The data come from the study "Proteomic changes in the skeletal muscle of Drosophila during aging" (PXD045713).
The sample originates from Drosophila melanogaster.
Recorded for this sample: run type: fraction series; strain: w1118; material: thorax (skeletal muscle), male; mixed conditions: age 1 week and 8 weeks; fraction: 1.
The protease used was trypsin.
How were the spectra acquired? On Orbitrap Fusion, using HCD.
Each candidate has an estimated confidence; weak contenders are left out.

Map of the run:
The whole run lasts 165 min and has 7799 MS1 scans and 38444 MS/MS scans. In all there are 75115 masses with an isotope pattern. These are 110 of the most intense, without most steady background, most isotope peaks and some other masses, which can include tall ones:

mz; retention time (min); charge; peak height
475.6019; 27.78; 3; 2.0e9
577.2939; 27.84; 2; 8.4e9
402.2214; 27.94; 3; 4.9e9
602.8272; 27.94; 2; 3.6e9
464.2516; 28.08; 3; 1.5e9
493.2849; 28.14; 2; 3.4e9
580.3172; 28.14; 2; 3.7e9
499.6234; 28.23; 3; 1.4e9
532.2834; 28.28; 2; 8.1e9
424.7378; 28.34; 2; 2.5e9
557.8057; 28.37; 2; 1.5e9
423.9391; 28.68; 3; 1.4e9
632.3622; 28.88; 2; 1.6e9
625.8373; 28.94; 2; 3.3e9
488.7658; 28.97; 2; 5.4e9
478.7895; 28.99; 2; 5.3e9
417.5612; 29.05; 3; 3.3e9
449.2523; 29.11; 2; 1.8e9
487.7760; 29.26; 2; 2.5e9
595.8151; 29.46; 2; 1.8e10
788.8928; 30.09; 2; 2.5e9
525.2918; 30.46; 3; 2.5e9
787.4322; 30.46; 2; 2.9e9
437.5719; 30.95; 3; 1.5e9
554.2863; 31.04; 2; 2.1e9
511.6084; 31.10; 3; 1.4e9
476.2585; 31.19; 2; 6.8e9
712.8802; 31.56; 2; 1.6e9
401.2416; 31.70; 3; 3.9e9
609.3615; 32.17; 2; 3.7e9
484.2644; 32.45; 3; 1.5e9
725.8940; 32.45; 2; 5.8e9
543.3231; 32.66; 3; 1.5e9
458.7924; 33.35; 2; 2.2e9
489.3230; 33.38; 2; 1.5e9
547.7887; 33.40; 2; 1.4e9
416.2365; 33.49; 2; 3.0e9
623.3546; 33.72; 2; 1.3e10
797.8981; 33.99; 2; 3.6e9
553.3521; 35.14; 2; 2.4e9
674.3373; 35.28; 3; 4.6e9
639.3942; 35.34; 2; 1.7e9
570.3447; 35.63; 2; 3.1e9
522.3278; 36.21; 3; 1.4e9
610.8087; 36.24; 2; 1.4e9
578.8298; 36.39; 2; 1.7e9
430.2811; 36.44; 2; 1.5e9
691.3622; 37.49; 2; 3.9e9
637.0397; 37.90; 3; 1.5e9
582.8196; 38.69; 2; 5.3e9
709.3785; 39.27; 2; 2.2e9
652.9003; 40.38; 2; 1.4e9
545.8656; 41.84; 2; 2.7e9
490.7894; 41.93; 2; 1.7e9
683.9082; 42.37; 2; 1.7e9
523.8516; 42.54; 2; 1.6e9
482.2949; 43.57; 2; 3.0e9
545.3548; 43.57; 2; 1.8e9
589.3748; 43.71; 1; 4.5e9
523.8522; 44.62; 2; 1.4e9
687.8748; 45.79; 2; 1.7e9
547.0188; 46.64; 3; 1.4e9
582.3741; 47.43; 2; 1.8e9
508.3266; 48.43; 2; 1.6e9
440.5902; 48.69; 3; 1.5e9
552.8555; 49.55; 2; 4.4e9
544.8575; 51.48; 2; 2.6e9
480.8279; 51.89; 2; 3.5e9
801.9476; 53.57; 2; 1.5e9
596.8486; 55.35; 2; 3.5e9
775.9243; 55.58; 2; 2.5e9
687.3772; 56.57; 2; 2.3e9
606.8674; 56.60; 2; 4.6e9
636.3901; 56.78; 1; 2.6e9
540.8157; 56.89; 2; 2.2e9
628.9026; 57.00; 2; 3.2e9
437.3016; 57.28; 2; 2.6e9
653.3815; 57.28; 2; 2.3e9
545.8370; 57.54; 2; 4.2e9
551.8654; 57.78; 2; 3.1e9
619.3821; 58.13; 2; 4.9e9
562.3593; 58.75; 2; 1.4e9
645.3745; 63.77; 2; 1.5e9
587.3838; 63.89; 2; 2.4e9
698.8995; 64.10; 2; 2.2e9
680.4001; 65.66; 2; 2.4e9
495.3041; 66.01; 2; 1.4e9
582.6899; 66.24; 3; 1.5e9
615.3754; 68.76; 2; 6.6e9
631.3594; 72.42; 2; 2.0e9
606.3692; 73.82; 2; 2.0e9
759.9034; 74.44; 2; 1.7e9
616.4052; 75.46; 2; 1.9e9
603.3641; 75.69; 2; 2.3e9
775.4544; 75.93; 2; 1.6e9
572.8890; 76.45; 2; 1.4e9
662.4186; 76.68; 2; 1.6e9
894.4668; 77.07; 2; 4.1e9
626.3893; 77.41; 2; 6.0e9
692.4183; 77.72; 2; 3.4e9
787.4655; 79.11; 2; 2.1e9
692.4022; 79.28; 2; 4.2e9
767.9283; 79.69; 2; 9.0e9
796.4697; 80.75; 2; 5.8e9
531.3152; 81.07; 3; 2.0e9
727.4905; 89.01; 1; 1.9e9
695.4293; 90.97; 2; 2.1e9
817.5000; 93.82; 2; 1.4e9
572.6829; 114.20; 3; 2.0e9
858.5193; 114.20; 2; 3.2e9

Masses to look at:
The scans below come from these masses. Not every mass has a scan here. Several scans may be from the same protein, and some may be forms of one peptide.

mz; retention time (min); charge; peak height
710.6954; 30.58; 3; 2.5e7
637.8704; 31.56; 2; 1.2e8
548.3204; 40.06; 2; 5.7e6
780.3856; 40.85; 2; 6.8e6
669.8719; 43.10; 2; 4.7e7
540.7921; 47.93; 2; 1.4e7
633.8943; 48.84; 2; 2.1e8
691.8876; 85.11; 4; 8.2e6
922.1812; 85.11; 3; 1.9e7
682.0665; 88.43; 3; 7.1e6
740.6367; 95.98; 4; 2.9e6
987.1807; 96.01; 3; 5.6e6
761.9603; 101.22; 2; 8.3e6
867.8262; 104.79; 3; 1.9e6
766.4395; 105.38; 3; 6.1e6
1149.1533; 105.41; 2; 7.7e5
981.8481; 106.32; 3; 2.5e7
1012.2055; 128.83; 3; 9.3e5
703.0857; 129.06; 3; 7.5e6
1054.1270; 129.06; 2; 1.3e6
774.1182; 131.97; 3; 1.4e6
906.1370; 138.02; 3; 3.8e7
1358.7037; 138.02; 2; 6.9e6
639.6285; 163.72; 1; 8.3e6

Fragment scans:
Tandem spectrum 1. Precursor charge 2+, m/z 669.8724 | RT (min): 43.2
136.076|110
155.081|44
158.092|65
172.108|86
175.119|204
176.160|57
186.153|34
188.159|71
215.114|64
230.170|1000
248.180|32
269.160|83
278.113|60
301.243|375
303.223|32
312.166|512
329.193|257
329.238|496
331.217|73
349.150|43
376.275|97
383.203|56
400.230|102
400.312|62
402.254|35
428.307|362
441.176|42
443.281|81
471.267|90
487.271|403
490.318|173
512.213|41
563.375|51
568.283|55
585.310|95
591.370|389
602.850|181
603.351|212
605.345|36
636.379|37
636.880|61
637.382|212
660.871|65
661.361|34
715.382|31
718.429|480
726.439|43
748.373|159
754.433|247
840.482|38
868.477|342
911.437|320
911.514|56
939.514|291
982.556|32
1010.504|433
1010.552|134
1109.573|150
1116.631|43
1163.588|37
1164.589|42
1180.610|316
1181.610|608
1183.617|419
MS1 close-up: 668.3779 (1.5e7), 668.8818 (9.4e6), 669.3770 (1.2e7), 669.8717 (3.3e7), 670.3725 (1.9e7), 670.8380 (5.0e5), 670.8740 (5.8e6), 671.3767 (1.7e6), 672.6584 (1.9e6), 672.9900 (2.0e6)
Annotated peaks: imm. Y = 136.076 | internal PG = 155.081 | y1-NH3 = 158.092 | y1 = 175.119 | y2-NH3 = 215.114 | tag ion = 230.170 | internal YN = 278.113 | a1 = 301.243 | y3-NH3 = 312.166 | y3 = 329.193 | b1 = 329.238 | internal YNA = 349.150 | y4-NH3 = 383.203 | y4 = 400.230 | a2 = 400.312 | b2 = 428.307 | internal YYN = 441.176 | y5 = 471.267 | internal YYNA = 512.213 | a3 = 563.375 | y6-NH3 = 568.283 | y6 = 585.310 | b3 = 591.370 | parent-H2O^2+ = 660.871 | parent-NH3^2+ = 661.361 | a4 = 726.439 | y7 = 748.373 | b4 = 754.433 | a5 = 840.482 | b5 = 868.477 | y8 = 911.437 | a6 = 911.514 | b6 = 939.514 | a7 = 982.556 | y9 = 1010.504 | b7 = 1010.552
Candidate sequences:
#1 (tmt)-VVYYNAAPGR (99%)
Protein: GH27759p (Dmel\CG1136, Q9VZJ2)

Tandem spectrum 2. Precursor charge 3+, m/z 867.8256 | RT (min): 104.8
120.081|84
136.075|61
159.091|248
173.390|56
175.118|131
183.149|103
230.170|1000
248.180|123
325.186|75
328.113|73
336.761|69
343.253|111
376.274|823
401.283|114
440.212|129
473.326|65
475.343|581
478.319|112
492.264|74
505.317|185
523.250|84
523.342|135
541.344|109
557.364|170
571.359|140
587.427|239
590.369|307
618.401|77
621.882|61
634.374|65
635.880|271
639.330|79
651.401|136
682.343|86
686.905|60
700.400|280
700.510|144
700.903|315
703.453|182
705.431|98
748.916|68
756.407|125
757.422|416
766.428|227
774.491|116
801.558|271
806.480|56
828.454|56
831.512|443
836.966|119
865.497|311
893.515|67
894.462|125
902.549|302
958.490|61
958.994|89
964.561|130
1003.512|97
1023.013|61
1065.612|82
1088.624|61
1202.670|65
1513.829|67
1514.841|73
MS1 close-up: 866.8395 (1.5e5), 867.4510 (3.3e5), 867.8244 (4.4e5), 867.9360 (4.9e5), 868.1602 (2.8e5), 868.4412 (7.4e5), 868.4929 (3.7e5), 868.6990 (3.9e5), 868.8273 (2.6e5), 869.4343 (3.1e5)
Annotated peaks: imm. W = 159.091 | tag ion = 230.170 | y1 = 376.274 | b3^2+ = 401.283 | y2 = 475.343 | b5^2+ = 478.319 | b6^2+ = 571.359 | b1 = 587.427 | y3 = 590.369 | b7^2+ = 635.880 | b8^2+ = 700.400 | b2 = 700.510 | b8^2+ isotope = 700.903 | y4 = 703.453 | b9-NH3^2+ = 748.916 | b9^2+ = 757.422 | y5 = 774.491 | b3 = 801.558 | y6 = 831.512 | y7 = 902.549 | y8 = 1088.624 | y9 = 1202.670 | b9 = 1513.829 | b9 isotope = 1514.841
Candidate sequences:
#1 (tmt)-K(tmt)ITPGWEENWAGALDVK(tmt) (99%)
Protein: Inactive glutathione S-transferase D3 (GstD3, Q9VG97)

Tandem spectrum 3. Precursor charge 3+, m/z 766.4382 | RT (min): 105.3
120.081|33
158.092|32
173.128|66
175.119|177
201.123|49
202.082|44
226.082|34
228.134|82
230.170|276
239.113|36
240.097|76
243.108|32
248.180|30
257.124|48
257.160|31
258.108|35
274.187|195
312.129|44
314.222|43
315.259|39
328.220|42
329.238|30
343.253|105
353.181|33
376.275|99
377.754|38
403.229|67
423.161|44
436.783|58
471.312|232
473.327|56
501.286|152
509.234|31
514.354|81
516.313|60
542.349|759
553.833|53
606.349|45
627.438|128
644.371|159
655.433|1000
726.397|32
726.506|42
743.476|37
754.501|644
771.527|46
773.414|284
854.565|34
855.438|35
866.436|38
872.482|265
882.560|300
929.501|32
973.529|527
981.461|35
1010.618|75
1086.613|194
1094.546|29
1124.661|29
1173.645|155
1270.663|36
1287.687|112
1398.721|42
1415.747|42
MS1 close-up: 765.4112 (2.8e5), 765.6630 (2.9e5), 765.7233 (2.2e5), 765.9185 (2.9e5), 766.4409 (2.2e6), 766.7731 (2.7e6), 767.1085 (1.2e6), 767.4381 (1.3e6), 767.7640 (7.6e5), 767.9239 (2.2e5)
Annotated peaks: y1-NH3 = 158.092 | internal SL-CO = 173.128 | y1 = 175.119 | internal SL = 201.123 | internal NS = 202.082 | internal VQ = 228.134 | tag ion = 230.170 | internal EQ-H2O = 240.097 | internal QN = 243.108 | internal QQ = 257.124 | y2-NH3 = 257.160 | internal EQ = 258.108 | y2 = 274.187 | a1 = 315.259 | b1 = 343.253 | y3 = 403.229 | b2 = 471.312 | a3 = 514.354 | y4 = 516.313 | b3 = 542.349 | a4 = 627.438 | y5 = 644.371 | b4 = 655.433 | a5 = 726.506 | b5 = 754.501 | y6 = 773.414 | a6 = 854.565 | y7 = 872.482 | b6 = 882.560 | y8 = 973.529 | b7 = 1010.618 | y9 = 1086.613 | b8 = 1124.661 | y10 = 1173.645 | y11-NH3 = 1270.663 | y11 = 1287.687 | y12-NH3 = 1398.721 | y12 = 1415.747
Candidate sequences:
#1 (tmt)-LQAIVQQNSLTVEQLEVR (99%)
Protein: Tiggrin (Tig, Q9VMD9)

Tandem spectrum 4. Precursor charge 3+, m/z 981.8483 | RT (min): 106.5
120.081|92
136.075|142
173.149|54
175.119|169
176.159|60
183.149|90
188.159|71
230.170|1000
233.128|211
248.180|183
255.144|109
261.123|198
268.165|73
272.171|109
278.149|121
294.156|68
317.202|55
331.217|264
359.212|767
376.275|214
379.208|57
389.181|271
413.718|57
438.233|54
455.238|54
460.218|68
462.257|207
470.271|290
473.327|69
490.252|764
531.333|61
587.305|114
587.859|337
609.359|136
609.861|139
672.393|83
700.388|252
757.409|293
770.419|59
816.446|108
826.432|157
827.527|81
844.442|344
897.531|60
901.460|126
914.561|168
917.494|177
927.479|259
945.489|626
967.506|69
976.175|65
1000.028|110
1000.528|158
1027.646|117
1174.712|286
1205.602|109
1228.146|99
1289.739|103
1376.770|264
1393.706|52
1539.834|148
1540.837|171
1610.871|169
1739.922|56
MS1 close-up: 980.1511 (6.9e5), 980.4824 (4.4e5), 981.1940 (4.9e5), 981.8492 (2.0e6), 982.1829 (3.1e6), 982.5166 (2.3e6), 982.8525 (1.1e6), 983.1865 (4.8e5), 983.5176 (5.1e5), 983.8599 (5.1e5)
Annotated peaks: imm. F = 120.081 | imm. Y = 136.075 | y1 = 175.119 | tag ion = 230.170 | internal PY-CO = 233.128 | y2-NH3 = 255.144 | internal PY = 261.123 | internal PLG = 268.165 | y2 = 272.171 | a1 = 331.217 | b1 = 359.212 | internal PYQ = 389.181 | internal PYQA = 460.218 | a2 = 462.257 | y4 = 470.271 | b2 = 490.252 | b3 = 587.305 | y8^2+ = 587.859 | a4 = 672.393 | b4 = 700.388 | b5 = 757.409 | y11^2+ = 770.419 | a6 = 816.446 | b6-H2O = 826.432 | y5 = 827.527 | b6 = 844.442 | y6-NH3 = 897.531 | y6 = 914.561 | a7 = 917.494 | b7-H2O = 927.479 | b7 = 945.489 | parent-NH3^3+ = 976.175 | y15^2+ = 1000.028 | y15^2+ isotope = 1000.528 | y7 = 1027.646 | y8 = 1174.712 | b9 = 1205.602 | y9 = 1289.739 | y10 = 1376.770 | y11 = 1539.834 | y11 isotope = 1540.837 | y12 = 1610.871
Candidate sequences:
#1 (tmt)-EMPLGSTPYQAYSDFLSK(tmt)PTPR (99%)
Protein: Small ribosomal subunit protein uS5 (RpS2, P31009)

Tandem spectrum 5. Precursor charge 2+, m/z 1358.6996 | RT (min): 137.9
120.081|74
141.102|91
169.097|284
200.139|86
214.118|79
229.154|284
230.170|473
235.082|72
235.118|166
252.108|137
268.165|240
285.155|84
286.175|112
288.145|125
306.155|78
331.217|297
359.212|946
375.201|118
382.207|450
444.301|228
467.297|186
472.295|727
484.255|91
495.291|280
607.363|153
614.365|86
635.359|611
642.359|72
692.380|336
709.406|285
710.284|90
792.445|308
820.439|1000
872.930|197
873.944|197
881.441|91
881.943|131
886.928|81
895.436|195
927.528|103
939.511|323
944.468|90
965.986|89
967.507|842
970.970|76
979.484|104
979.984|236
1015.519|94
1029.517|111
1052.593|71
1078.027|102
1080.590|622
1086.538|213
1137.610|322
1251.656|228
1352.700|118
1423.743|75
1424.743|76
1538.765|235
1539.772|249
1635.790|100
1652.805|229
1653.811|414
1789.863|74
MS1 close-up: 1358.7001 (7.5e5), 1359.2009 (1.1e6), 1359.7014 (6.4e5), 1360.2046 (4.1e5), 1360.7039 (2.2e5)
Annotated peaks: imm. F = 120.081 | internal PA-CO = 141.102 | internal PA = 169.097 | internal VN = 214.118 | y2 = 229.154 | tag ion = 230.170 | internal HP = 235.118 | internal NH = 252.108 | y3-H2O = 268.165 | internal LGN = 285.155 | y3 = 286.175 | internal HPA = 306.155 | a1 = 331.217 | b1 = 359.212 | internal NLF = 375.201 | internal PAVN = 382.207 | a2 = 444.301 | b2 = 472.295 | internal PAVNL = 495.291 | a3 = 607.363 | b3 = 635.359 | internal PAVNLF = 642.359 | b4 = 692.380 | a5 = 792.445 | b5 = 820.439 | b14-NH3^2+ = 886.928 | b14^2+ = 895.436 | y9 = 927.528 | a6 = 939.511 | b6 = 967.507 | b16-NH3^2+ = 970.970 | b16^2+ = 979.484 | b16^2+ isotope = 979.984 | a7 = 1052.593 | b7 = 1080.590 | b8 = 1137.610 | b9 = 1251.656 | b10 = 1352.700 | b11 = 1423.743 | b11 isotope = 1424.743 | b12 = 1538.765 | b12 isotope = 1539.772 | b13-NH3 = 1635.790 | b13 = 1652.805 | b13 isotope = 1653.811 | b14 = 1789.863
Candidate sequences:
#1 (tmt)-ELYGQFLGNTADNHPAVNLFGPL (99%)
Protein: GH15296p (Scp1, Q8MSI2)

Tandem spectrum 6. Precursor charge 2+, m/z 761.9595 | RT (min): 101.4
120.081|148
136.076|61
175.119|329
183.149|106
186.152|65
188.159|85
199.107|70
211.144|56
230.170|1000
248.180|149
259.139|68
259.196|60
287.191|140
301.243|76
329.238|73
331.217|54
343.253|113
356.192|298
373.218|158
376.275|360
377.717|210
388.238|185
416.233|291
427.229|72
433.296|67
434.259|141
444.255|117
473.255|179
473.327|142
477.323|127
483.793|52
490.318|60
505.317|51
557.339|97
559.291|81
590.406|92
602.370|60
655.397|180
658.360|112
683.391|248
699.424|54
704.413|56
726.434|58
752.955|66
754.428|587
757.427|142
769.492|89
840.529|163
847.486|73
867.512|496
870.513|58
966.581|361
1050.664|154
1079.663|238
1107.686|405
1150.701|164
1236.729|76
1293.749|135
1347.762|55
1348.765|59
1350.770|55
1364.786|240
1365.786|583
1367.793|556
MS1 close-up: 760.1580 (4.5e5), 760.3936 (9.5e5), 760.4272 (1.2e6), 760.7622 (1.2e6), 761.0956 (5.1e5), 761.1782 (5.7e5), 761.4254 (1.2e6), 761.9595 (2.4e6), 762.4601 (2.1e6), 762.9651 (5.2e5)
Annotated peaks: y1 = 175.119 | internal PI-CO = 183.149 | internal PT = 199.107 | internal PI = 211.144 | tag ion = 230.170 | y2-NH3 = 259.139 | a1 = 259.196 | b1 = 287.191 | y3-NH3 = 356.192 | y3 = 373.218 | a2 = 388.238 | b2 = 416.233 | y4-NH3 = 427.229 | y4 = 444.255 | b3 = 473.255 | y5 = 557.339 | a5 = 655.397 | b5 = 683.391 | a6 = 726.434 | parent-H2O^2+ = 752.955 | b6 = 754.428 | y7 = 769.492 | y8 = 840.529 | b7 = 867.512 | b8 = 966.581 | y10 = 1050.664 | b9 = 1079.663 | y11 = 1107.686 | b10 = 1150.701 | y12 = 1236.729
Candidate sequences:
#1 (tmt)-GEGPIALVLAPTR (99%)
Protein: RNA helicase (mahe, Q9W3M7)

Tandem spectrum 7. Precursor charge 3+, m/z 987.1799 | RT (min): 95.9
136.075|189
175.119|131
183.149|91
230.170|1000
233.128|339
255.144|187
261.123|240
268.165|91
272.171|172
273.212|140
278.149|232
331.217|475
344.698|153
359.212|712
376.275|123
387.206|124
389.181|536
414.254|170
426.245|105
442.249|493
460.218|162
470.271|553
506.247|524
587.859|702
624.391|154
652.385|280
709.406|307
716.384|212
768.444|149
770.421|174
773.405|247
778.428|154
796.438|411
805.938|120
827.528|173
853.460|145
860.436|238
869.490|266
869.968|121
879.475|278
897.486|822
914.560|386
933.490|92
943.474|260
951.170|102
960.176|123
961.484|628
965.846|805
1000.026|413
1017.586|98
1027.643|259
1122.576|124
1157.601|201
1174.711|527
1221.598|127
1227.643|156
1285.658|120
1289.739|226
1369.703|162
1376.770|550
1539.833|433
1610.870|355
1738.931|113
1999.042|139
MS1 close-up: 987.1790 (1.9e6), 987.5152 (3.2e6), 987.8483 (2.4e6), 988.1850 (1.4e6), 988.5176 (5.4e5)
Compared with scan 4, the neutral mass is about 15.99 Da heavier. Shared peaks include that scan's y8, y8^2+, y9, y10, y11, y11^2+, y12 and y15^2+. Shifted by that mass: scan 4's b2 to 506.247, b4 to 716.384, b5 to 773.405, b6 to 860.436, b7 to 961.484.
Annotated peaks: imm. Y = 136.075 | y1 = 175.119 | tag ion = 230.170 | internal PY-CO = 233.128 | y2-NH3 = 255.144 | internal PY = 261.123 | internal PLG = 268.165 | y2 = 272.171 | a1 = 331.217 | b1 = 359.212 | internal PYQ = 389.181 | b2-CH4SO = 442.249 | internal PYQA = 460.218 | y4 = 470.271 | b2 = 506.247 | y8^2+ = 587.859 | b4-CH4SO = 652.385 | b5-CH4SO = 709.406 | b4 = 716.384 | y11^2+ = 770.421 | b5 = 773.405 | b6-CH4SO = 796.438 | y12^2+ = 805.938 | y5 = 827.528 | b6 = 860.436 | y13^2+ = 869.968 | b7-CH4SO = 897.486 | y6 = 914.560 | a7 = 933.490 | b7-H2O = 943.474 | b7 = 961.484 | parent-CH4SO^3+ = 965.846 | y15^2+ = 1000.026 | y7 = 1027.643 | y18^2+ = 1122.576 | b9-CH4SO = 1157.601 | y8 = 1174.711 | b9 = 1221.598 | y20^2+ = 1227.643 | b10-CH4SO = 1285.658 | y9 = 1289.739 | y10 = 1376.770 | y11 = 1539.833 | y12 = 1610.870 | y13 = 1738.931 | y15 = 1999.042
Candidate sequences:
#1 (tmt)-EM(ox)PLGSTPYQAYSDFLSK(tmt)PTPR (99%)
Protein: Small ribosomal subunit protein uS5 (RpS2, P31009)

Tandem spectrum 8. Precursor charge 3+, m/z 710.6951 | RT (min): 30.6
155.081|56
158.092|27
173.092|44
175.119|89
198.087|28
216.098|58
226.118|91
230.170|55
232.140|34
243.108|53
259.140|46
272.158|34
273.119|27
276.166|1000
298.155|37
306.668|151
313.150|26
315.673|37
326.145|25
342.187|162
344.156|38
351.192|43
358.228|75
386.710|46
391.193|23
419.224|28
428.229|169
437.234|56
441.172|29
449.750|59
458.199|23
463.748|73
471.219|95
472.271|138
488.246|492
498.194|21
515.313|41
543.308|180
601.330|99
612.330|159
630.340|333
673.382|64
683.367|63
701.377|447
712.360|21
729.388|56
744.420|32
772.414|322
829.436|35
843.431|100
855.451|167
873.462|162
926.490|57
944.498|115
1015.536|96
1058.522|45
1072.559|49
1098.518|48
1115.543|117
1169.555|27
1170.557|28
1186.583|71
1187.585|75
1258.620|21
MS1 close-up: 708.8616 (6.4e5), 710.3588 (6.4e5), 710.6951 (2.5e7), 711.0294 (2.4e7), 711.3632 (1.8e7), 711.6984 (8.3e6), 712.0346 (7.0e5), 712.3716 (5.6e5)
Annotated peaks: internal AT-H2O = 155.081 | y1-NH3 = 158.092 | internal AT = 173.092 | y1 = 175.119 | internal NT-H2O = 198.087 | internal NT = 216.098 | tag ion = 230.170 | internal NQ = 243.108 | y2-NH3 = 259.140 | internal NAS = 273.119 | y2 = 276.166 | internal TNQ-H2O = 326.145 | internal TNQ = 344.156 | b1 = 358.228 | y3 = 391.193 | internal NTNQ = 458.199 | y4-NH3 = 471.219 | b2 = 472.271 | y4 = 488.246 | a3 = 515.313 | b3 = 543.308 | y5 = 601.330 | b4-H2O = 612.330 | b4 = 630.340 | a5 = 673.382 | b5-H2O = 683.367 | b5 = 701.377 | y6-NH3 = 712.360 | y6 = 729.388 | a6 = 744.420 | b6 = 772.414 | y7 = 843.431 | b7-H2O = 855.451 | b7 = 873.462 | b8-H2O = 926.490 | b8 = 944.498 | b9 = 1015.536 | y9 = 1058.522 | b10 = 1072.559 | y10-NH3 = 1098.518 | y10 = 1115.543
Candidate sequences:
#1 (tmt)-QNASAATAAGNTNQIPDTR (99%)
Protein: E3 ubiquitin-protein ligase Kcmf1 (Kcmf1, Q95RX5)

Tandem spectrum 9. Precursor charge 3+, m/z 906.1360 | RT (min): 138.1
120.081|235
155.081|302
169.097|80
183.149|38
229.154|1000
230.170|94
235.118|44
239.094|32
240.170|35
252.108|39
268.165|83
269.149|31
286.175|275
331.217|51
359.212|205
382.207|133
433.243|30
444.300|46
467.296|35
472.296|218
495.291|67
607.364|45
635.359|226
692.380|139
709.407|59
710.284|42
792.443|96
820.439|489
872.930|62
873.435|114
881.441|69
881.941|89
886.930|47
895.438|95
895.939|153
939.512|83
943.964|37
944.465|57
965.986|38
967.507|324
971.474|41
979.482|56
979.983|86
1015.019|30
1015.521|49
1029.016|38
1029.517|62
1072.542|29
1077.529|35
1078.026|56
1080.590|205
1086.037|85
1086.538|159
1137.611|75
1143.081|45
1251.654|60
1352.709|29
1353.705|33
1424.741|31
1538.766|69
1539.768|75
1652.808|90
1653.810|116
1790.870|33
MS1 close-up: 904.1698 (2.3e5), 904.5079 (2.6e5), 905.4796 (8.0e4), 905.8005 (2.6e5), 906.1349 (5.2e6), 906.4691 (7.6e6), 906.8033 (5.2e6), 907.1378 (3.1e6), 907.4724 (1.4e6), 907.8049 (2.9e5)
The same neutral mass as scan 5, at another charge and at about the same time. Recurring here: scan 5's b9, b10, b12, b13, b14^2+, b16^2+, y2 and y3.
Annotated peaks: imm. F = 120.081 | internal GP = 155.081 | internal PA = 169.097 | y2 = 229.154 | tag ion = 230.170 | internal HP = 235.118 | internal NH = 252.108 | y3-H2O = 268.165 | y3 = 286.175 | a1 = 331.217 | b1 = 359.212 | internal PAVN = 382.207 | y4 = 433.243 | a2 = 444.300 | b2 = 472.296 | internal PAVNL = 495.291 | a3 = 607.364 | b3 = 635.359 | b4 = 692.380 | a5 = 792.443 | b5 = 820.439 | b14-NH3^2+ = 886.930 | b14^2+ = 895.438 | b14^2+ isotope = 895.939 | a6 = 939.512 | b15^2+ = 943.964 | b15^2+ isotope = 944.465 | b6 = 967.507 | b16^2+ = 979.482 | b16^2+ isotope = 979.983 | b17^2+ = 1029.016 | b17^2+ isotope = 1029.517 | b18-NH3^2+ = 1077.529 | b18-NH3^2+ isotope = 1078.026 | b7 = 1080.590 | b18^2+ = 1086.037 | b18^2+ isotope = 1086.538 | b8 = 1137.611 | b9 = 1251.654 | b10 = 1352.709 | b10 isotope = 1353.705 | b12 = 1538.766 | b12 isotope = 1539.768 | b13 = 1652.808 | b13 isotope = 1653.810
Candidate sequences:
#1 (tmt)-ELYGQFLGNTADNHPAVNLFGPL (99%)
Protein: GH15296p (Scp1, Q8MSI2)

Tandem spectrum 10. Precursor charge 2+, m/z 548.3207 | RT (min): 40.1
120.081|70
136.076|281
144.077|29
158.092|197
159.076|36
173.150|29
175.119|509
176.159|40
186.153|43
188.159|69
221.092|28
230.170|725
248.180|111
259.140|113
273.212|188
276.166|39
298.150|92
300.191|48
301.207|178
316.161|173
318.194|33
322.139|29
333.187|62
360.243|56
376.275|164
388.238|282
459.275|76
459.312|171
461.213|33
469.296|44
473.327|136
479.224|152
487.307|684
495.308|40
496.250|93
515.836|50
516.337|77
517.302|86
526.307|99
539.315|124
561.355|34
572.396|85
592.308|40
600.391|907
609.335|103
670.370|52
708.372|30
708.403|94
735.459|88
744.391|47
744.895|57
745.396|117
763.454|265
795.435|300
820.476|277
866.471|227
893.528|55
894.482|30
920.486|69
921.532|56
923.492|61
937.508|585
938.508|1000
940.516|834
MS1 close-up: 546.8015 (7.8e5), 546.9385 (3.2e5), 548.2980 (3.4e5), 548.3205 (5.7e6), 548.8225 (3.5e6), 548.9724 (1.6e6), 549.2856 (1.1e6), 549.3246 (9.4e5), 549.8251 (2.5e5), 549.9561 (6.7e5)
Annotated peaks: imm. Y = 136.076 | y1-NH3 = 158.092 | internal GT = 159.076 | y1 = 175.119 | internal YG = 221.092 | tag ion = 230.170 | y2-NH3 = 259.140 | a1 = 273.212 | y2 = 276.166 | internal SVL = 300.191 | b1 = 301.207 | y3-NH3 = 316.161 | internal YGT = 322.139 | y3 = 333.187 | a2 = 360.243 | b2 = 388.238 | a3 = 459.312 | b3-H2O = 469.296 | y4-NH3 = 479.224 | b3 = 487.307 | y4 = 496.250 | parent-H2O^2+ = 539.315 | a4 = 572.396 | y5-NH3 = 592.308 | b4 = 600.391 | y5 = 609.335 | y6 = 708.403 | a5 = 735.459 | b5 = 763.454 | y7 = 795.435 | b6 = 820.476 | a7 = 893.528 | b7 = 921.532
Candidate sequences:
#1 (tmt)-ASVLYGTR (99%)
Protein: LP11186p (Dmel\CG8372, Q8IPG2)

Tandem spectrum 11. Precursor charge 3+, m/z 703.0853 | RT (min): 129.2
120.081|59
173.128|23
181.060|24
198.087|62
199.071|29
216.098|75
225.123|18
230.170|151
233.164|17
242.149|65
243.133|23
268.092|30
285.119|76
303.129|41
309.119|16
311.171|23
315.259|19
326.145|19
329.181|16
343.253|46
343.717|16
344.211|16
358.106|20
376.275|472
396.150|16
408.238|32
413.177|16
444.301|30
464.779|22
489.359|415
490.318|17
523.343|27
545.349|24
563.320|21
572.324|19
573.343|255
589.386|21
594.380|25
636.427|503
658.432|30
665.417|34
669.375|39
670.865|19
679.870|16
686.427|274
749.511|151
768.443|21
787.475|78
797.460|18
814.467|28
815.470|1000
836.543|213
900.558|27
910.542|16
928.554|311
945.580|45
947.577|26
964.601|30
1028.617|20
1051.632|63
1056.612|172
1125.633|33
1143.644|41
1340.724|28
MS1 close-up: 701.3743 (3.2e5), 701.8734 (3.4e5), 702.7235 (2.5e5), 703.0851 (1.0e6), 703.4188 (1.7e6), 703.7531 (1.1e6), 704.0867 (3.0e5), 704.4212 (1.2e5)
Annotated peaks: imm. F = 120.081 | internal QS-H2O = 198.087 | internal QS = 216.098 | internal EL-H2O = 225.123 | tag ion = 230.170 | internal LQ = 242.149 | internal EL = 243.133 | internal SQS-H2O = 285.119 | internal SQS = 303.129 | internal LQS-H2O = 311.171 | a1 = 315.259 | internal LQS = 329.181 | b1 = 343.253 | y1 = 376.275 | b2 = 444.301 | y2 = 489.359 | a3 = 545.349 | b3 = 573.343 | y3 = 636.427 | a4 = 658.432 | b4 = 686.427 | y4 = 749.511 | a5 = 787.475 | b5-H2O = 797.460 | b5 = 815.470 | y5 = 836.543 | a6 = 900.558 | b6-H2O = 910.542 | b6 = 928.554 | y6-NH3 = 947.577 | y6 = 964.601 | a7 = 1028.617 | y7 = 1051.632 | b7 = 1056.612 | b8-H2O = 1125.633 | b8 = 1143.644 | b10-H2O = 1340.724
Candidate sequences:
#1 (tmt)-LTELELQSQSLFLK(tmt) (99%)
Protein: ATP-dependent RNA helicase Ddx1 (Ddx1, Q9VNV3)

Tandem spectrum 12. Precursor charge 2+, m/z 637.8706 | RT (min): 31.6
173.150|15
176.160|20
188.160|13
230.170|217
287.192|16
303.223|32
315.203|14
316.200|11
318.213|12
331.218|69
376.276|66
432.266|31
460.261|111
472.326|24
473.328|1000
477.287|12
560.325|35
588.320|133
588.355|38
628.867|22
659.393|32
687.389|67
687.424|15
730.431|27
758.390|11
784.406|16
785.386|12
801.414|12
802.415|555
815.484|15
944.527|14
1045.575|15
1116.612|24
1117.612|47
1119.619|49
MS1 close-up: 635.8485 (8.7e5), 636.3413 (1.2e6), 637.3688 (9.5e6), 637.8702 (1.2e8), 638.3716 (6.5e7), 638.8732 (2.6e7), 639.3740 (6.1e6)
Annotated peaks: none
Candidate sequences: no confident match

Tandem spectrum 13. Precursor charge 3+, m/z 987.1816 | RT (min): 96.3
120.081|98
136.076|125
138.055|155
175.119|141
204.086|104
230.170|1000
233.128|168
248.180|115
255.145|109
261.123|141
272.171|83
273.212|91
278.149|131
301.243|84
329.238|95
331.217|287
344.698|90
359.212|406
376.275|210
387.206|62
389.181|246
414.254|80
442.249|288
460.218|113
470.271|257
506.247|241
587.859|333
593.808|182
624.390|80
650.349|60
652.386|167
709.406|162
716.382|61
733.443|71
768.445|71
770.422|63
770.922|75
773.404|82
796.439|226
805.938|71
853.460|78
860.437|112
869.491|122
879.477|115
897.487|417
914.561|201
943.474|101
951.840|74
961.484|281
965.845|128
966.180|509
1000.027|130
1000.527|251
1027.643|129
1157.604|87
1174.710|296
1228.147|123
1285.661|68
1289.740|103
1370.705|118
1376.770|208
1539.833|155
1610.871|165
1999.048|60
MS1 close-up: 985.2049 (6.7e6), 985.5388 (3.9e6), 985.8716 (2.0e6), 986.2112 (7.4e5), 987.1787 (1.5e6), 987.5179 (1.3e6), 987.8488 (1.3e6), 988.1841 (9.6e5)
The same precursor as scan 7 and at about the same time. Shared peaks include scan 7's y9, y10, y11, y11^2+, y12, y12^2+, y15 and y15^2+.
Annotated peaks: imm. F = 120.081 | imm. Y = 136.076 | y1 = 175.119 | tag ion = 230.170 | internal PY-CO = 233.128 | y2-NH3 = 255.145 | internal PY = 261.123 | y2 = 272.171 | a1 = 331.217 | b1 = 359.212 | internal PYQ = 389.181 | b2-CH4SO = 442.249 | internal PYQA = 460.218 | y4 = 470.271 | b2 = 506.247 | y8^2+ = 587.859 | b4-CH4SO = 652.386 | b5-CH4SO = 709.406 | b4 = 716.382 | y11^2+ = 770.422 | y11^2+ isotope = 770.922 | b5 = 773.404 | b6-CH4SO = 796.439 | y12^2+ = 805.938 | b6 = 860.437 | b7-CH4SO = 897.487 | y6 = 914.561 | b7-H2O = 943.474 | b7 = 961.484 | parent-CH4SO^3+ = 965.845 | y15^2+ = 1000.027 | y15^2+ isotope = 1000.527 | y7 = 1027.643 | b9-CH4SO = 1157.604 | y8 = 1174.710 | b10-CH4SO = 1285.661 | y9 = 1289.740 | y10 = 1376.770 | y11 = 1539.833 | y12 = 1610.871 | y15 = 1999.048
Candidate sequences:
#1 (tmt)-EM(ox)PLGSTPYQAYSDFLSK(tmt)PTPR (99%)
Protein: Small ribosomal subunit protein uS5 (RpS2, P31009)

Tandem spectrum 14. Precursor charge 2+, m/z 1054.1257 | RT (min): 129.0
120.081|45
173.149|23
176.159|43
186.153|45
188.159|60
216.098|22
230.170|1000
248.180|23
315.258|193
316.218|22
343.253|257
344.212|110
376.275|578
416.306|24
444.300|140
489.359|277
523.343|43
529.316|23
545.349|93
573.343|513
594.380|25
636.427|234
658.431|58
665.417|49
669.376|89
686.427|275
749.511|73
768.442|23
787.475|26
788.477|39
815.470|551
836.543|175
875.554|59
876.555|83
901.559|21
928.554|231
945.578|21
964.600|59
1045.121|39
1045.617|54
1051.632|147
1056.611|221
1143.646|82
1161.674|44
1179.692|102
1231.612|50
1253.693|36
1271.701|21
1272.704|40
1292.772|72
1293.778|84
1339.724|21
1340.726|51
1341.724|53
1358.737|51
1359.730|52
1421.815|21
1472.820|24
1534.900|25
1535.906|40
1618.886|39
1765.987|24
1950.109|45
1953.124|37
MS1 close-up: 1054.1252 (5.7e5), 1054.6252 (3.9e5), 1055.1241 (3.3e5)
The same neutral mass as scan 11, at another charge and at about the same time. Recurring here: that scan's b8, y1, y2, y3, y4, y5, y6 and y7.
Annotated peaks: imm. F = 120.081 | internal QS = 216.098 | tag ion = 230.170 | a1 = 315.258 | b1 = 343.253 | y1 = 376.275 | a2 = 416.306 | b2 = 444.300 | y2 = 489.359 | a3 = 545.349 | b3 = 573.343 | y3 = 636.427 | a4 = 658.431 | b4 = 686.427 | y4 = 749.511 | a5 = 787.475 | b5 = 815.470 | y5 = 836.543 | b6 = 928.554 | y6 = 964.600 | parent-H2O^2+ = 1045.121 | parent-NH3^2+ = 1045.617 | y7 = 1051.632 | b7 = 1056.611 | b8 = 1143.646 | y8-H2O = 1161.674 | y8 = 1179.692 | b9-H2O = 1253.693 | b9 = 1271.701 | y9 = 1292.772 | y9 isotope = 1293.778 | b10-H2O = 1340.726 | b10-H2O isotope = 1341.724 | b10 = 1358.737 | b10 isotope = 1359.730 | y10 = 1421.815 | y11 = 1534.900 | y11 isotope = 1535.906 | b12 = 1618.886
Candidate sequences:
#1 (tmt)-LTELELQSQSLFLK(tmt) (99%)
Protein: ATP-dependent RNA helicase Ddx1 (Ddx1, Q9VNV3)

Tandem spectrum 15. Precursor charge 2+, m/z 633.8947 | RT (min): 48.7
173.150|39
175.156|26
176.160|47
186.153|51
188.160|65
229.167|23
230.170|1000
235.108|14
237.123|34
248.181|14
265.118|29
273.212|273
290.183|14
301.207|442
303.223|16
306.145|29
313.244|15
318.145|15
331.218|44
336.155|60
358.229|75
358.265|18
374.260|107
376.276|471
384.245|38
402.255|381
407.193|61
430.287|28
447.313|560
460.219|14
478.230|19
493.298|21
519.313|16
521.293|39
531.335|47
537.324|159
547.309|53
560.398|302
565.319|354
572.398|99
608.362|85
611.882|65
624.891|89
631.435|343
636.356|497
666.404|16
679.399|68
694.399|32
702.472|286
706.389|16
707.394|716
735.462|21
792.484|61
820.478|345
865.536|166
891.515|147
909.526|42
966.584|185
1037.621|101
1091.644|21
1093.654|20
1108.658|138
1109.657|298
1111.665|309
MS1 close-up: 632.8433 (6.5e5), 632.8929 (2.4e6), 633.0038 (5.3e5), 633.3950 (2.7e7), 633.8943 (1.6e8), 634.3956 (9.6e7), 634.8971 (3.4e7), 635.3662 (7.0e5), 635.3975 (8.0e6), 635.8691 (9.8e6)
Annotated peaks: tag ion = 230.170 | internal YA = 235.108 | internal TY-CO = 237.123 | internal TY = 265.118 | a1 = 273.212 | b1 = 301.207 | internal YAA = 306.145 | internal TYA-H2O = 318.145 | internal TYA = 336.155 | y1-H2O = 358.265 | a2 = 374.260 | y1 = 376.276 | b2-H2O = 384.245 | b2 = 402.255 | internal TYAA = 407.193 | y2-NH3 = 430.287 | y2 = 447.313 | a3 = 537.324 | b3-H2O = 547.309 | y3 = 560.398 | b3 = 565.319 | a4 = 608.362 | parent-H2O^2+ = 624.891 | y4 = 631.435 | b4 = 636.356 | a5 = 679.399 | y5 = 702.472 | b5 = 707.394 | a6 = 792.484 | b6 = 820.478 | y6 = 865.536 | b7 = 891.515 | y7 = 966.584
Candidate sequences:
#1 (tmt)-ATYAAIAK(tmt) (99%)
Protein: Small ribosomal subunit protein uS5 (RpS2, P31009)
Looks chimeric with: (tmt)-TVTYPVK(tmt) (2+), giving b3 = 531.335 | y3 = 572.398 | b4 = 694.399 | y4 = 735.462

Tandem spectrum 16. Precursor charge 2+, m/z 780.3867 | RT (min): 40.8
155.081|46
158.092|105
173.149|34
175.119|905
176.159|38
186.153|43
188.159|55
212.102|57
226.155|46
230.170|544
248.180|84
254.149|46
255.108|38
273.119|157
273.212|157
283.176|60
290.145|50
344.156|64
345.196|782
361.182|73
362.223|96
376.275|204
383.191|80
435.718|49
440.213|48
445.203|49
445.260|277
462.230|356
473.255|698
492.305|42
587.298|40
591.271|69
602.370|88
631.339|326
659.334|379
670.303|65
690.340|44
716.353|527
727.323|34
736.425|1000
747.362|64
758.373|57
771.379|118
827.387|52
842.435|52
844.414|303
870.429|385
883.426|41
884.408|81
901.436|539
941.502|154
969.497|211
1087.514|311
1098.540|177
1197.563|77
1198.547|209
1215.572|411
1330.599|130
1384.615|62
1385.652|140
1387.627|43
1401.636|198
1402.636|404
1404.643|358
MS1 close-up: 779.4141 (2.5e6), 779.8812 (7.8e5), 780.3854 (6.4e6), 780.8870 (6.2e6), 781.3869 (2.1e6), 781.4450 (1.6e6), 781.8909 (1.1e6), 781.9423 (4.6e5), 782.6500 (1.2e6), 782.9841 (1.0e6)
Annotated peaks: internal GP = 155.081 | y1-NH3 = 158.092 | y1 = 175.119 | internal GPG = 212.102 | tag ion = 230.170 | internal PGV = 254.149 | y2-NH3 = 273.119 | y2 = 290.145 | y3-NH3 = 344.156 | b1 = 345.196 | y3 = 361.182 | internal PGVE = 383.191 | y4-NH3 = 445.203 | a2 = 445.260 | y4 = 462.230 | b2 = 473.255 | y5 = 591.271 | a3 = 631.339 | b3 = 659.334 | y6 = 690.340 | b4 = 716.353 | y7 = 747.362 | parent-H2O^2+ = 771.379 | y8-NH3 = 827.387 | a6 = 842.435 | y8 = 844.414 | b6 = 870.429 | y9-H2O = 883.426 | y9-NH3 = 884.408 | y9 = 901.436 | a7 = 941.502 | b7 = 969.497 | y10 = 1087.514 | b8 = 1098.540 | y11-H2O = 1197.563 | y11-NH3 = 1198.547 | y11 = 1215.572 | b11 = 1385.652
Candidate sequences:
#1 (tmt)-DQWGPGVETADR (99%)
Protein: Exocyst complex component 1 (Sec3, Q9VVG4)

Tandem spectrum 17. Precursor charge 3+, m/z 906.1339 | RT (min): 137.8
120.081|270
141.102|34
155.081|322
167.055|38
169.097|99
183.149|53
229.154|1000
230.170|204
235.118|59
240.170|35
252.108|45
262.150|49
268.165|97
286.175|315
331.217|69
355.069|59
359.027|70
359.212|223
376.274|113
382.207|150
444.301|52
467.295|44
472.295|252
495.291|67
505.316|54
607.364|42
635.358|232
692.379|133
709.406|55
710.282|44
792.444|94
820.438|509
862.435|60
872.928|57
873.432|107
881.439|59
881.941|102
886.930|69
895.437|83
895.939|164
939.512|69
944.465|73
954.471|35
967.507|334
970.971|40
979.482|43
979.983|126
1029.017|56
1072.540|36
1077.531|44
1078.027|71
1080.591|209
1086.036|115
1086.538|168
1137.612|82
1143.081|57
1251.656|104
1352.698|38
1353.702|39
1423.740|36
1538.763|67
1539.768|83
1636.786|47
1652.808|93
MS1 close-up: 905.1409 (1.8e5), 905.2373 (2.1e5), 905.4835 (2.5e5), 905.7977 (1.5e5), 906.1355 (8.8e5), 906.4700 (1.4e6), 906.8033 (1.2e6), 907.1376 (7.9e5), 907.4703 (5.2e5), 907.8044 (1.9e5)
The same neutral mass as scan 5, at another charge and at about the same time. Recurring here: that scan's b10, b11, b12, b13, b14^2+, b16^2+, y2 and y3.
Annotated peaks: imm. F = 120.081 | internal PA-CO = 141.102 | internal GP = 155.081 | internal PA = 169.097 | y2 = 229.154 | tag ion = 230.170 | internal HP = 235.118 | internal NH = 252.108 | y3-H2O = 268.165 | y3 = 286.175 | a1 = 331.217 | b1 = 359.212 | internal PAVN = 382.207 | a2 = 444.301 | b2 = 472.295 | internal PAVNL = 495.291 | a3 = 607.364 | b3 = 635.358 | b4 = 692.379 | a5 = 792.444 | b5 = 820.438 | b14-NH3^2+ = 886.930 | b14^2+ = 895.437 | b14^2+ isotope = 895.939 | a6 = 939.512 | b6 = 967.507 | b16-NH3^2+ = 970.971 | b16^2+ = 979.482 | b17^2+ = 1029.017 | b18-NH3^2+ = 1077.531 | b18-NH3^2+ isotope = 1078.027 | b7 = 1080.591 | b18^2+ = 1086.036 | b18^2+ isotope = 1086.538 | b8 = 1137.612 | b9 = 1251.656 | b10 = 1352.698 | b10 isotope = 1353.702 | b11 = 1423.740 | b12 = 1538.763 | b12 isotope = 1539.768 | b13 = 1652.808
Candidate sequences:
#1 (tmt)-ELYGQFLGNTADNHPAVNLFGPL (99%)
Protein: GH15296p (Scp1, Q8MSI2)

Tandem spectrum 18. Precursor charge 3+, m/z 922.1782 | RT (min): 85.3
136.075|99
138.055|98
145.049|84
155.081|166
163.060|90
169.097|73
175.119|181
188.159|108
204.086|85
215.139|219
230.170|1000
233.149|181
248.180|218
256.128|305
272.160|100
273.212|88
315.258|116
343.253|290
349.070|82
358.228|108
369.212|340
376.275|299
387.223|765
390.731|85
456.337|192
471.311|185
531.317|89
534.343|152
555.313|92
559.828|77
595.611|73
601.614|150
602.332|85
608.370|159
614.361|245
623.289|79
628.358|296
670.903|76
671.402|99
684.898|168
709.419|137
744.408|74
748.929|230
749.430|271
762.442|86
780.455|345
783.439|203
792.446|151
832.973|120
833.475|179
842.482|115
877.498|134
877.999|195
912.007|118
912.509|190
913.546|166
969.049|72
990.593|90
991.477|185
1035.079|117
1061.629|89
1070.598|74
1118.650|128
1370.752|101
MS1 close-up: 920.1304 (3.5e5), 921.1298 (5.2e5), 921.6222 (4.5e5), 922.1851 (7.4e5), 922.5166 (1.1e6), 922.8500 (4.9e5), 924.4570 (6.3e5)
Annotated peaks: internal PG = 155.081 | internal AP = 169.097 | y2-H2O = 215.139 | tag ion = 230.170 | y2 = 233.149 | internal PGT = 256.128 | y3-H2O = 272.160 | b2 = 358.228 | y4-H2O = 369.212 | y4 = 387.223 | b6^2+ = 390.731 | b3 = 471.311 | b9^2+ = 531.317 | y6 = 555.313 | b10^2+ = 559.828 | b4 = 608.370 | b11^2+ = 628.358 | b12^2+ = 684.898 | b5 = 709.419 | b13^2+ = 748.929 | b13^2+ isotope = 749.430 | b6-H2O = 762.442 | b6 = 780.455 | b14-H2O^2+ = 783.439 | b14^2+ = 792.446 | b15-H2O^2+ = 832.973 | b15-H2O^2+ isotope = 833.475 | b17-H2O^2+ = 912.007 | b17-NH3^2+ = 912.509 | b18-NH3^2+ = 969.049 | b8 = 990.593 | b9 = 1061.629 | b10 = 1118.650
Candidate sequences:
#1 (tmt)-GAIHTAPLAGHIQSVASINAAPAPGTL (99%)
Protein: Adult cuticle protein 1 (Acp1, Q26416)

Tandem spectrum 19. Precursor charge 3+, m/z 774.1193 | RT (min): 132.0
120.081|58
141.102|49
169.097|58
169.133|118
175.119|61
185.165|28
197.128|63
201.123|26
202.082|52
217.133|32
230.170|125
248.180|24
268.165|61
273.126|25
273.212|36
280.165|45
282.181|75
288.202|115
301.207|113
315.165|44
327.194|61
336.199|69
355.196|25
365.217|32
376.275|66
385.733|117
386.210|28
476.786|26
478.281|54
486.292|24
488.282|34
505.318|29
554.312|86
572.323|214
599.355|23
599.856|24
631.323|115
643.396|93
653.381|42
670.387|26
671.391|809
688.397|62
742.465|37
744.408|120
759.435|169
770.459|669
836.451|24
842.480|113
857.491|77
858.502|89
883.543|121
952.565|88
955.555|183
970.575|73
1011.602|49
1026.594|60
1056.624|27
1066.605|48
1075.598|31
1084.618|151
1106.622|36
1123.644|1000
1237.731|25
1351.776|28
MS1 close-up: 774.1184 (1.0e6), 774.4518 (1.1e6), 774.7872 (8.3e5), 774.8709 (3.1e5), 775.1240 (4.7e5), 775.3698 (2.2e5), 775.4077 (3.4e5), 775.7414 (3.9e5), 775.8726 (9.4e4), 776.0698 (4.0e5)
Annotated peaks: internal PA-CO = 141.102 | internal PA = 169.097 | internal PV-CO = 169.133 | y1 = 175.119 | internal PV = 197.128 | internal IS = 201.123 | internal SN = 202.082 | tag ion = 230.170 | internal APV = 268.165 | a1 = 273.212 | internal IPA = 282.181 | y2 = 288.202 | b1 = 301.207 | internal ISN = 315.165 | internal PVAS = 355.196 | internal PAPV = 365.217 | y9^2+ = 478.281 | y4 = 488.282 | b4-H2O = 554.312 | b4 = 572.323 | a5 = 643.396 | b5-H2O = 653.381 | y6-H2O = 670.387 | b5 = 671.391 | y6 = 688.397 | a6 = 742.465 | y7 = 759.435 | b6 = 770.459 | y8 = 858.502 | b7 = 883.543 | b8-H2O = 952.565 | y9 = 955.555 | b8 = 970.575 | y10 = 1026.594 | a9 = 1056.624 | b9-H2O = 1066.605 | b9 = 1084.618 | y11-NH3 = 1106.622 | y11 = 1123.644
Candidate sequences:
#1 (tmt)-APSSVVISNIPAPVASLAELR (99%)
Protein: FI18181p1 (CG6522-RA, H1UUM7)

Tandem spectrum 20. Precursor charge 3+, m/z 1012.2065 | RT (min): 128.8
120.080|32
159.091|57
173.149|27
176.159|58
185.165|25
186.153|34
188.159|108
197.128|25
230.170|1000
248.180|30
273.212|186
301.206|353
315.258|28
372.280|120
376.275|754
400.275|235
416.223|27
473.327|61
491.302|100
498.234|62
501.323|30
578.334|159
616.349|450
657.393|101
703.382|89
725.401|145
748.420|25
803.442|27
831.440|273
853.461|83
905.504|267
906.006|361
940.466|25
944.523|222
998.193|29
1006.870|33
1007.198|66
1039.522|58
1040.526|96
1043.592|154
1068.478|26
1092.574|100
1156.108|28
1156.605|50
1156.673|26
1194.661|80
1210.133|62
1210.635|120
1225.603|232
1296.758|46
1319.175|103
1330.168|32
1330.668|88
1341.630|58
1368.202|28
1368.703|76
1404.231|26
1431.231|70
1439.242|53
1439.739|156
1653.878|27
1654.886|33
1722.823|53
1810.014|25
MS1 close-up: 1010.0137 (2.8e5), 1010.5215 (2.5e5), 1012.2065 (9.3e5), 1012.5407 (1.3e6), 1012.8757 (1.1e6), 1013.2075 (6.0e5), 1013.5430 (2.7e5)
Annotated peaks: imm. F = 120.080 | imm. W = 159.091 | internal PV = 197.128 | tag ion = 230.170 | a1 = 273.212 | b1 = 301.206 | a2 = 372.280 | y1 = 376.275 | b2 = 400.275 | a3 = 473.327 | y2 = 491.302 | internal PVWD = 498.234 | b3 = 501.323 | y3 = 578.334 | b4 = 616.349 | b5 = 703.382 | y4 = 725.401 | a6 = 803.442 | b6 = 831.440 | y5 = 853.461 | b14^2+ = 905.504 | b14^2+ isotope = 906.006 | b7 = 944.523 | y7 = 1039.522 | b8 = 1043.592 | b9 = 1156.673 | y18^2+ = 1210.133 | y18^2+ isotope = 1210.635 | y8 = 1225.603 | b21^2+ = 1330.168 | b21^2+ isotope = 1330.668 | y12 = 1722.823 | b14 = 1810.014
Candidate sequences:
#1 (tmt)-AVTDSQLVLRPVWDWGEQFSDK(tmt) (99%)
Protein: FI17948p1 (Dmel\CG14411, Q9VY15)

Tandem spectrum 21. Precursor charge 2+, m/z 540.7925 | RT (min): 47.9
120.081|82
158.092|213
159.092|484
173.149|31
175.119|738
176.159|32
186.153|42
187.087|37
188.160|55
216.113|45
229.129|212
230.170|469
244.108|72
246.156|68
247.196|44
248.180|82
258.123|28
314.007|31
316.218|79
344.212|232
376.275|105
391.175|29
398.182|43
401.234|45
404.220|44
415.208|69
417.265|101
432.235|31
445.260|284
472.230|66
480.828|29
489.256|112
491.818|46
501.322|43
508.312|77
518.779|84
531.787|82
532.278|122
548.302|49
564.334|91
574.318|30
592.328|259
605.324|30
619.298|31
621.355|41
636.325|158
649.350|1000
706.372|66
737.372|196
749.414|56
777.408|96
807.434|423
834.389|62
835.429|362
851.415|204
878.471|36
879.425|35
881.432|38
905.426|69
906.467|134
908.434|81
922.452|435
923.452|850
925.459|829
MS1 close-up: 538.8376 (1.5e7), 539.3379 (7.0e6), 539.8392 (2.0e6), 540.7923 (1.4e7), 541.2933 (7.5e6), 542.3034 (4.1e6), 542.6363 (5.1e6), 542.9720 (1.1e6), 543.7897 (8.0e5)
Annotated peaks: imm. F = 120.081 | y1-NH3 = 158.092 | imm. W = 159.092 | y1 = 175.119 | internal GW-CO = 216.113 | y2-NH3 = 229.129 | tag ion = 230.170 | internal GW = 244.108 | y2 = 246.156 | internal WA = 258.123 | a1 = 316.218 | b1 = 344.212 | internal FGW = 391.175 | y3-NH3 = 415.208 | a2 = 417.265 | y3 = 432.235 | b2 = 445.260 | y4-NH3 = 472.230 | y4 = 489.256 | parent-H2O^2+ = 531.787 | parent-NH3^2+ = 532.278 | a3 = 564.334 | b3-H2O = 574.318 | b3 = 592.328 | y5-NH3 = 619.298 | a4 = 621.355 | y5 = 636.325 | b4 = 649.350 | y6 = 737.372 | a5 = 807.434 | b5 = 835.429 | a6 = 878.471 | b6 = 906.467
Candidate sequences:
#1 (tmt)-NTFGWAR (99%)
Protein: Zinc transporter 63C, isoform F (ZnT63C, M9PEG6)

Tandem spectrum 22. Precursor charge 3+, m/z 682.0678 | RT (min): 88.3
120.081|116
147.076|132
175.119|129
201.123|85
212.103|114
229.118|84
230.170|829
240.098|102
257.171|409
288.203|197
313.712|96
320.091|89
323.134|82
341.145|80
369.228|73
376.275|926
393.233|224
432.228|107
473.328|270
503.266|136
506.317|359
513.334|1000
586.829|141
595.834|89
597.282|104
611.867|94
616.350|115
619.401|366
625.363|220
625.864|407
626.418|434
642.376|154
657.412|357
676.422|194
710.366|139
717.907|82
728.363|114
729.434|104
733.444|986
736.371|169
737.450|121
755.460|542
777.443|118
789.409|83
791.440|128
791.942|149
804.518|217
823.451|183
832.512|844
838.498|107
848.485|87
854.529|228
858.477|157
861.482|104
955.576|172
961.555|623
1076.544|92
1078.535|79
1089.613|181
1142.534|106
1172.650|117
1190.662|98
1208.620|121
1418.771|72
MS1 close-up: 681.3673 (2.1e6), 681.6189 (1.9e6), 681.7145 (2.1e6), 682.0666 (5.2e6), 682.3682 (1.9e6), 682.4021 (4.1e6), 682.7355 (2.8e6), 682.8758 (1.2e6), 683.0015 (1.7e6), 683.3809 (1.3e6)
Annotated peaks: internal TV = 201.123 | internal VE = 229.118 | tag ion = 230.170 | y2^2+ = 257.171 | y3^2+ = 313.712 | y4-H2O^2+ = 369.228 | y1 = 376.275 | b1 = 393.233 | b2 = 506.317 | y2 = 513.334 | b3 = 619.401 | y3 = 626.418 | b4 = 676.422 | b5 = 733.444 | y4-H2O = 737.450 | y4 = 755.460 | a6 = 804.518 | b6 = 832.512 | y5 = 854.529 | y6 = 955.576 | b7 = 961.555 | b8 = 1089.613 | b9-H2O = 1172.650 | b9 = 1190.662 | b11 = 1418.771
Candidate sequences:
#1 (tmt)-YLIGGVEQTVELHK(tmt) (99%)
Protein: Eukaryotic translation initiation factor 5 (eIF5, Q9VXK6)

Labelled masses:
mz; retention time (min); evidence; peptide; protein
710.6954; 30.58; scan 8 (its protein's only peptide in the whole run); (tmt)-QNASAATAAGNTNQIPDTR; Kcmf1 (rests on one peptide)
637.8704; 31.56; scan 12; unknown; -
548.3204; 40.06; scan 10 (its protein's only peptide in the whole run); (tmt)-ASVLYGTR; LP11186p (Q8IPG2) (rests on one peptide)
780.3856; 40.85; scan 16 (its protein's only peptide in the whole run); (tmt)-DQWGPGVETADR; Sec3 (rests on one peptide)
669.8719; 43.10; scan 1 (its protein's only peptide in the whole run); (tmt)-VVYYNAAPGR; GH27759p (Q9VZJ2) (rests on one peptide)
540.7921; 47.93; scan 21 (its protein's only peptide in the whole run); (tmt)-NTFGWAR; ZnT63C (rests on one peptide)
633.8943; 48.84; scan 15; (tmt)-ATYAAIAK(tmt); RpS2
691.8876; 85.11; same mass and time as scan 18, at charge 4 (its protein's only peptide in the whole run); (tmt)-GAIHTAPLAGHIQSVASINAAPAPGTL; Acp1 (rests on one peptide)
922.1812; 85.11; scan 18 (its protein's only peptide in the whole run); (tmt)-GAIHTAPLAGHIQSVASINAAPAPGTL; Acp1 (rests on one peptide)
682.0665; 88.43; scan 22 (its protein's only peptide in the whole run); (tmt)-YLIGGVEQTVELHK(tmt); eIF5 (rests on one peptide)
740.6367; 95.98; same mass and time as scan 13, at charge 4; (tmt)-EM(ox)PLGSTPYQAYSDFLSK(tmt)PTPR; RpS2
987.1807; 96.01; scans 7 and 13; (tmt)-EM(ox)PLGSTPYQAYSDFLSK(tmt)PTPR; RpS2
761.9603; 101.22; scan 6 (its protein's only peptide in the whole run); (tmt)-GEGPIALVLAPTR; mahe (rests on one peptide)
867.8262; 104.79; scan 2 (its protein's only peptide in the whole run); (tmt)-K(tmt)ITPGWEENWAGALDVK(tmt); GstD3 (rests on one peptide)
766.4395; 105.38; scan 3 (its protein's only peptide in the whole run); (tmt)-LQAIVQQNSLTVEQLEVR; Tig (rests on one peptide)
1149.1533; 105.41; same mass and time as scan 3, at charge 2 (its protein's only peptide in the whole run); (tmt)-LQAIVQQNSLTVEQLEVR; Tig (rests on one peptide)
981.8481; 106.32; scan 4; (tmt)-EMPLGSTPYQAYSDFLSK(tmt)PTPR; RpS2
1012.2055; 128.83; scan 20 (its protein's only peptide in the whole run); (tmt)-AVTDSQLVLRPVWDWGEQFSDK(tmt); FI17948p1 (Q9VY15) (rests on one peptide)
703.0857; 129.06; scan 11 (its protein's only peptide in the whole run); (tmt)-LTELELQSQSLFLK(tmt); Ddx1 (rests on one peptide)
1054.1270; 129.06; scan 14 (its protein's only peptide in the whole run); (tmt)-LTELELQSQSLFLK(tmt); Ddx1 (rests on one peptide)
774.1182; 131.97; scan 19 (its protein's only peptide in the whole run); (tmt)-APSSVVISNIPAPVASLAELR; FI18181p1 (H1UUM7) (rests on one peptide)
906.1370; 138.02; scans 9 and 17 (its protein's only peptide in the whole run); (tmt)-ELYGQFLGNTADNHPAVNLFGPL; Scp1 (rests on one peptide)
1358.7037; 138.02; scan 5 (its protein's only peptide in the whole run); (tmt)-ELYGQFLGNTADNHPAVNLFGPL; Scp1 (rests on one peptide)
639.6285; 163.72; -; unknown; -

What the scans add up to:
- Scans 4, 7, 13 and 15: 2 peptides of Small ribosomal subunit protein uS5 (RpS2, P31009). These scans cover residues 222-229 and 241-262 of its 267 residues.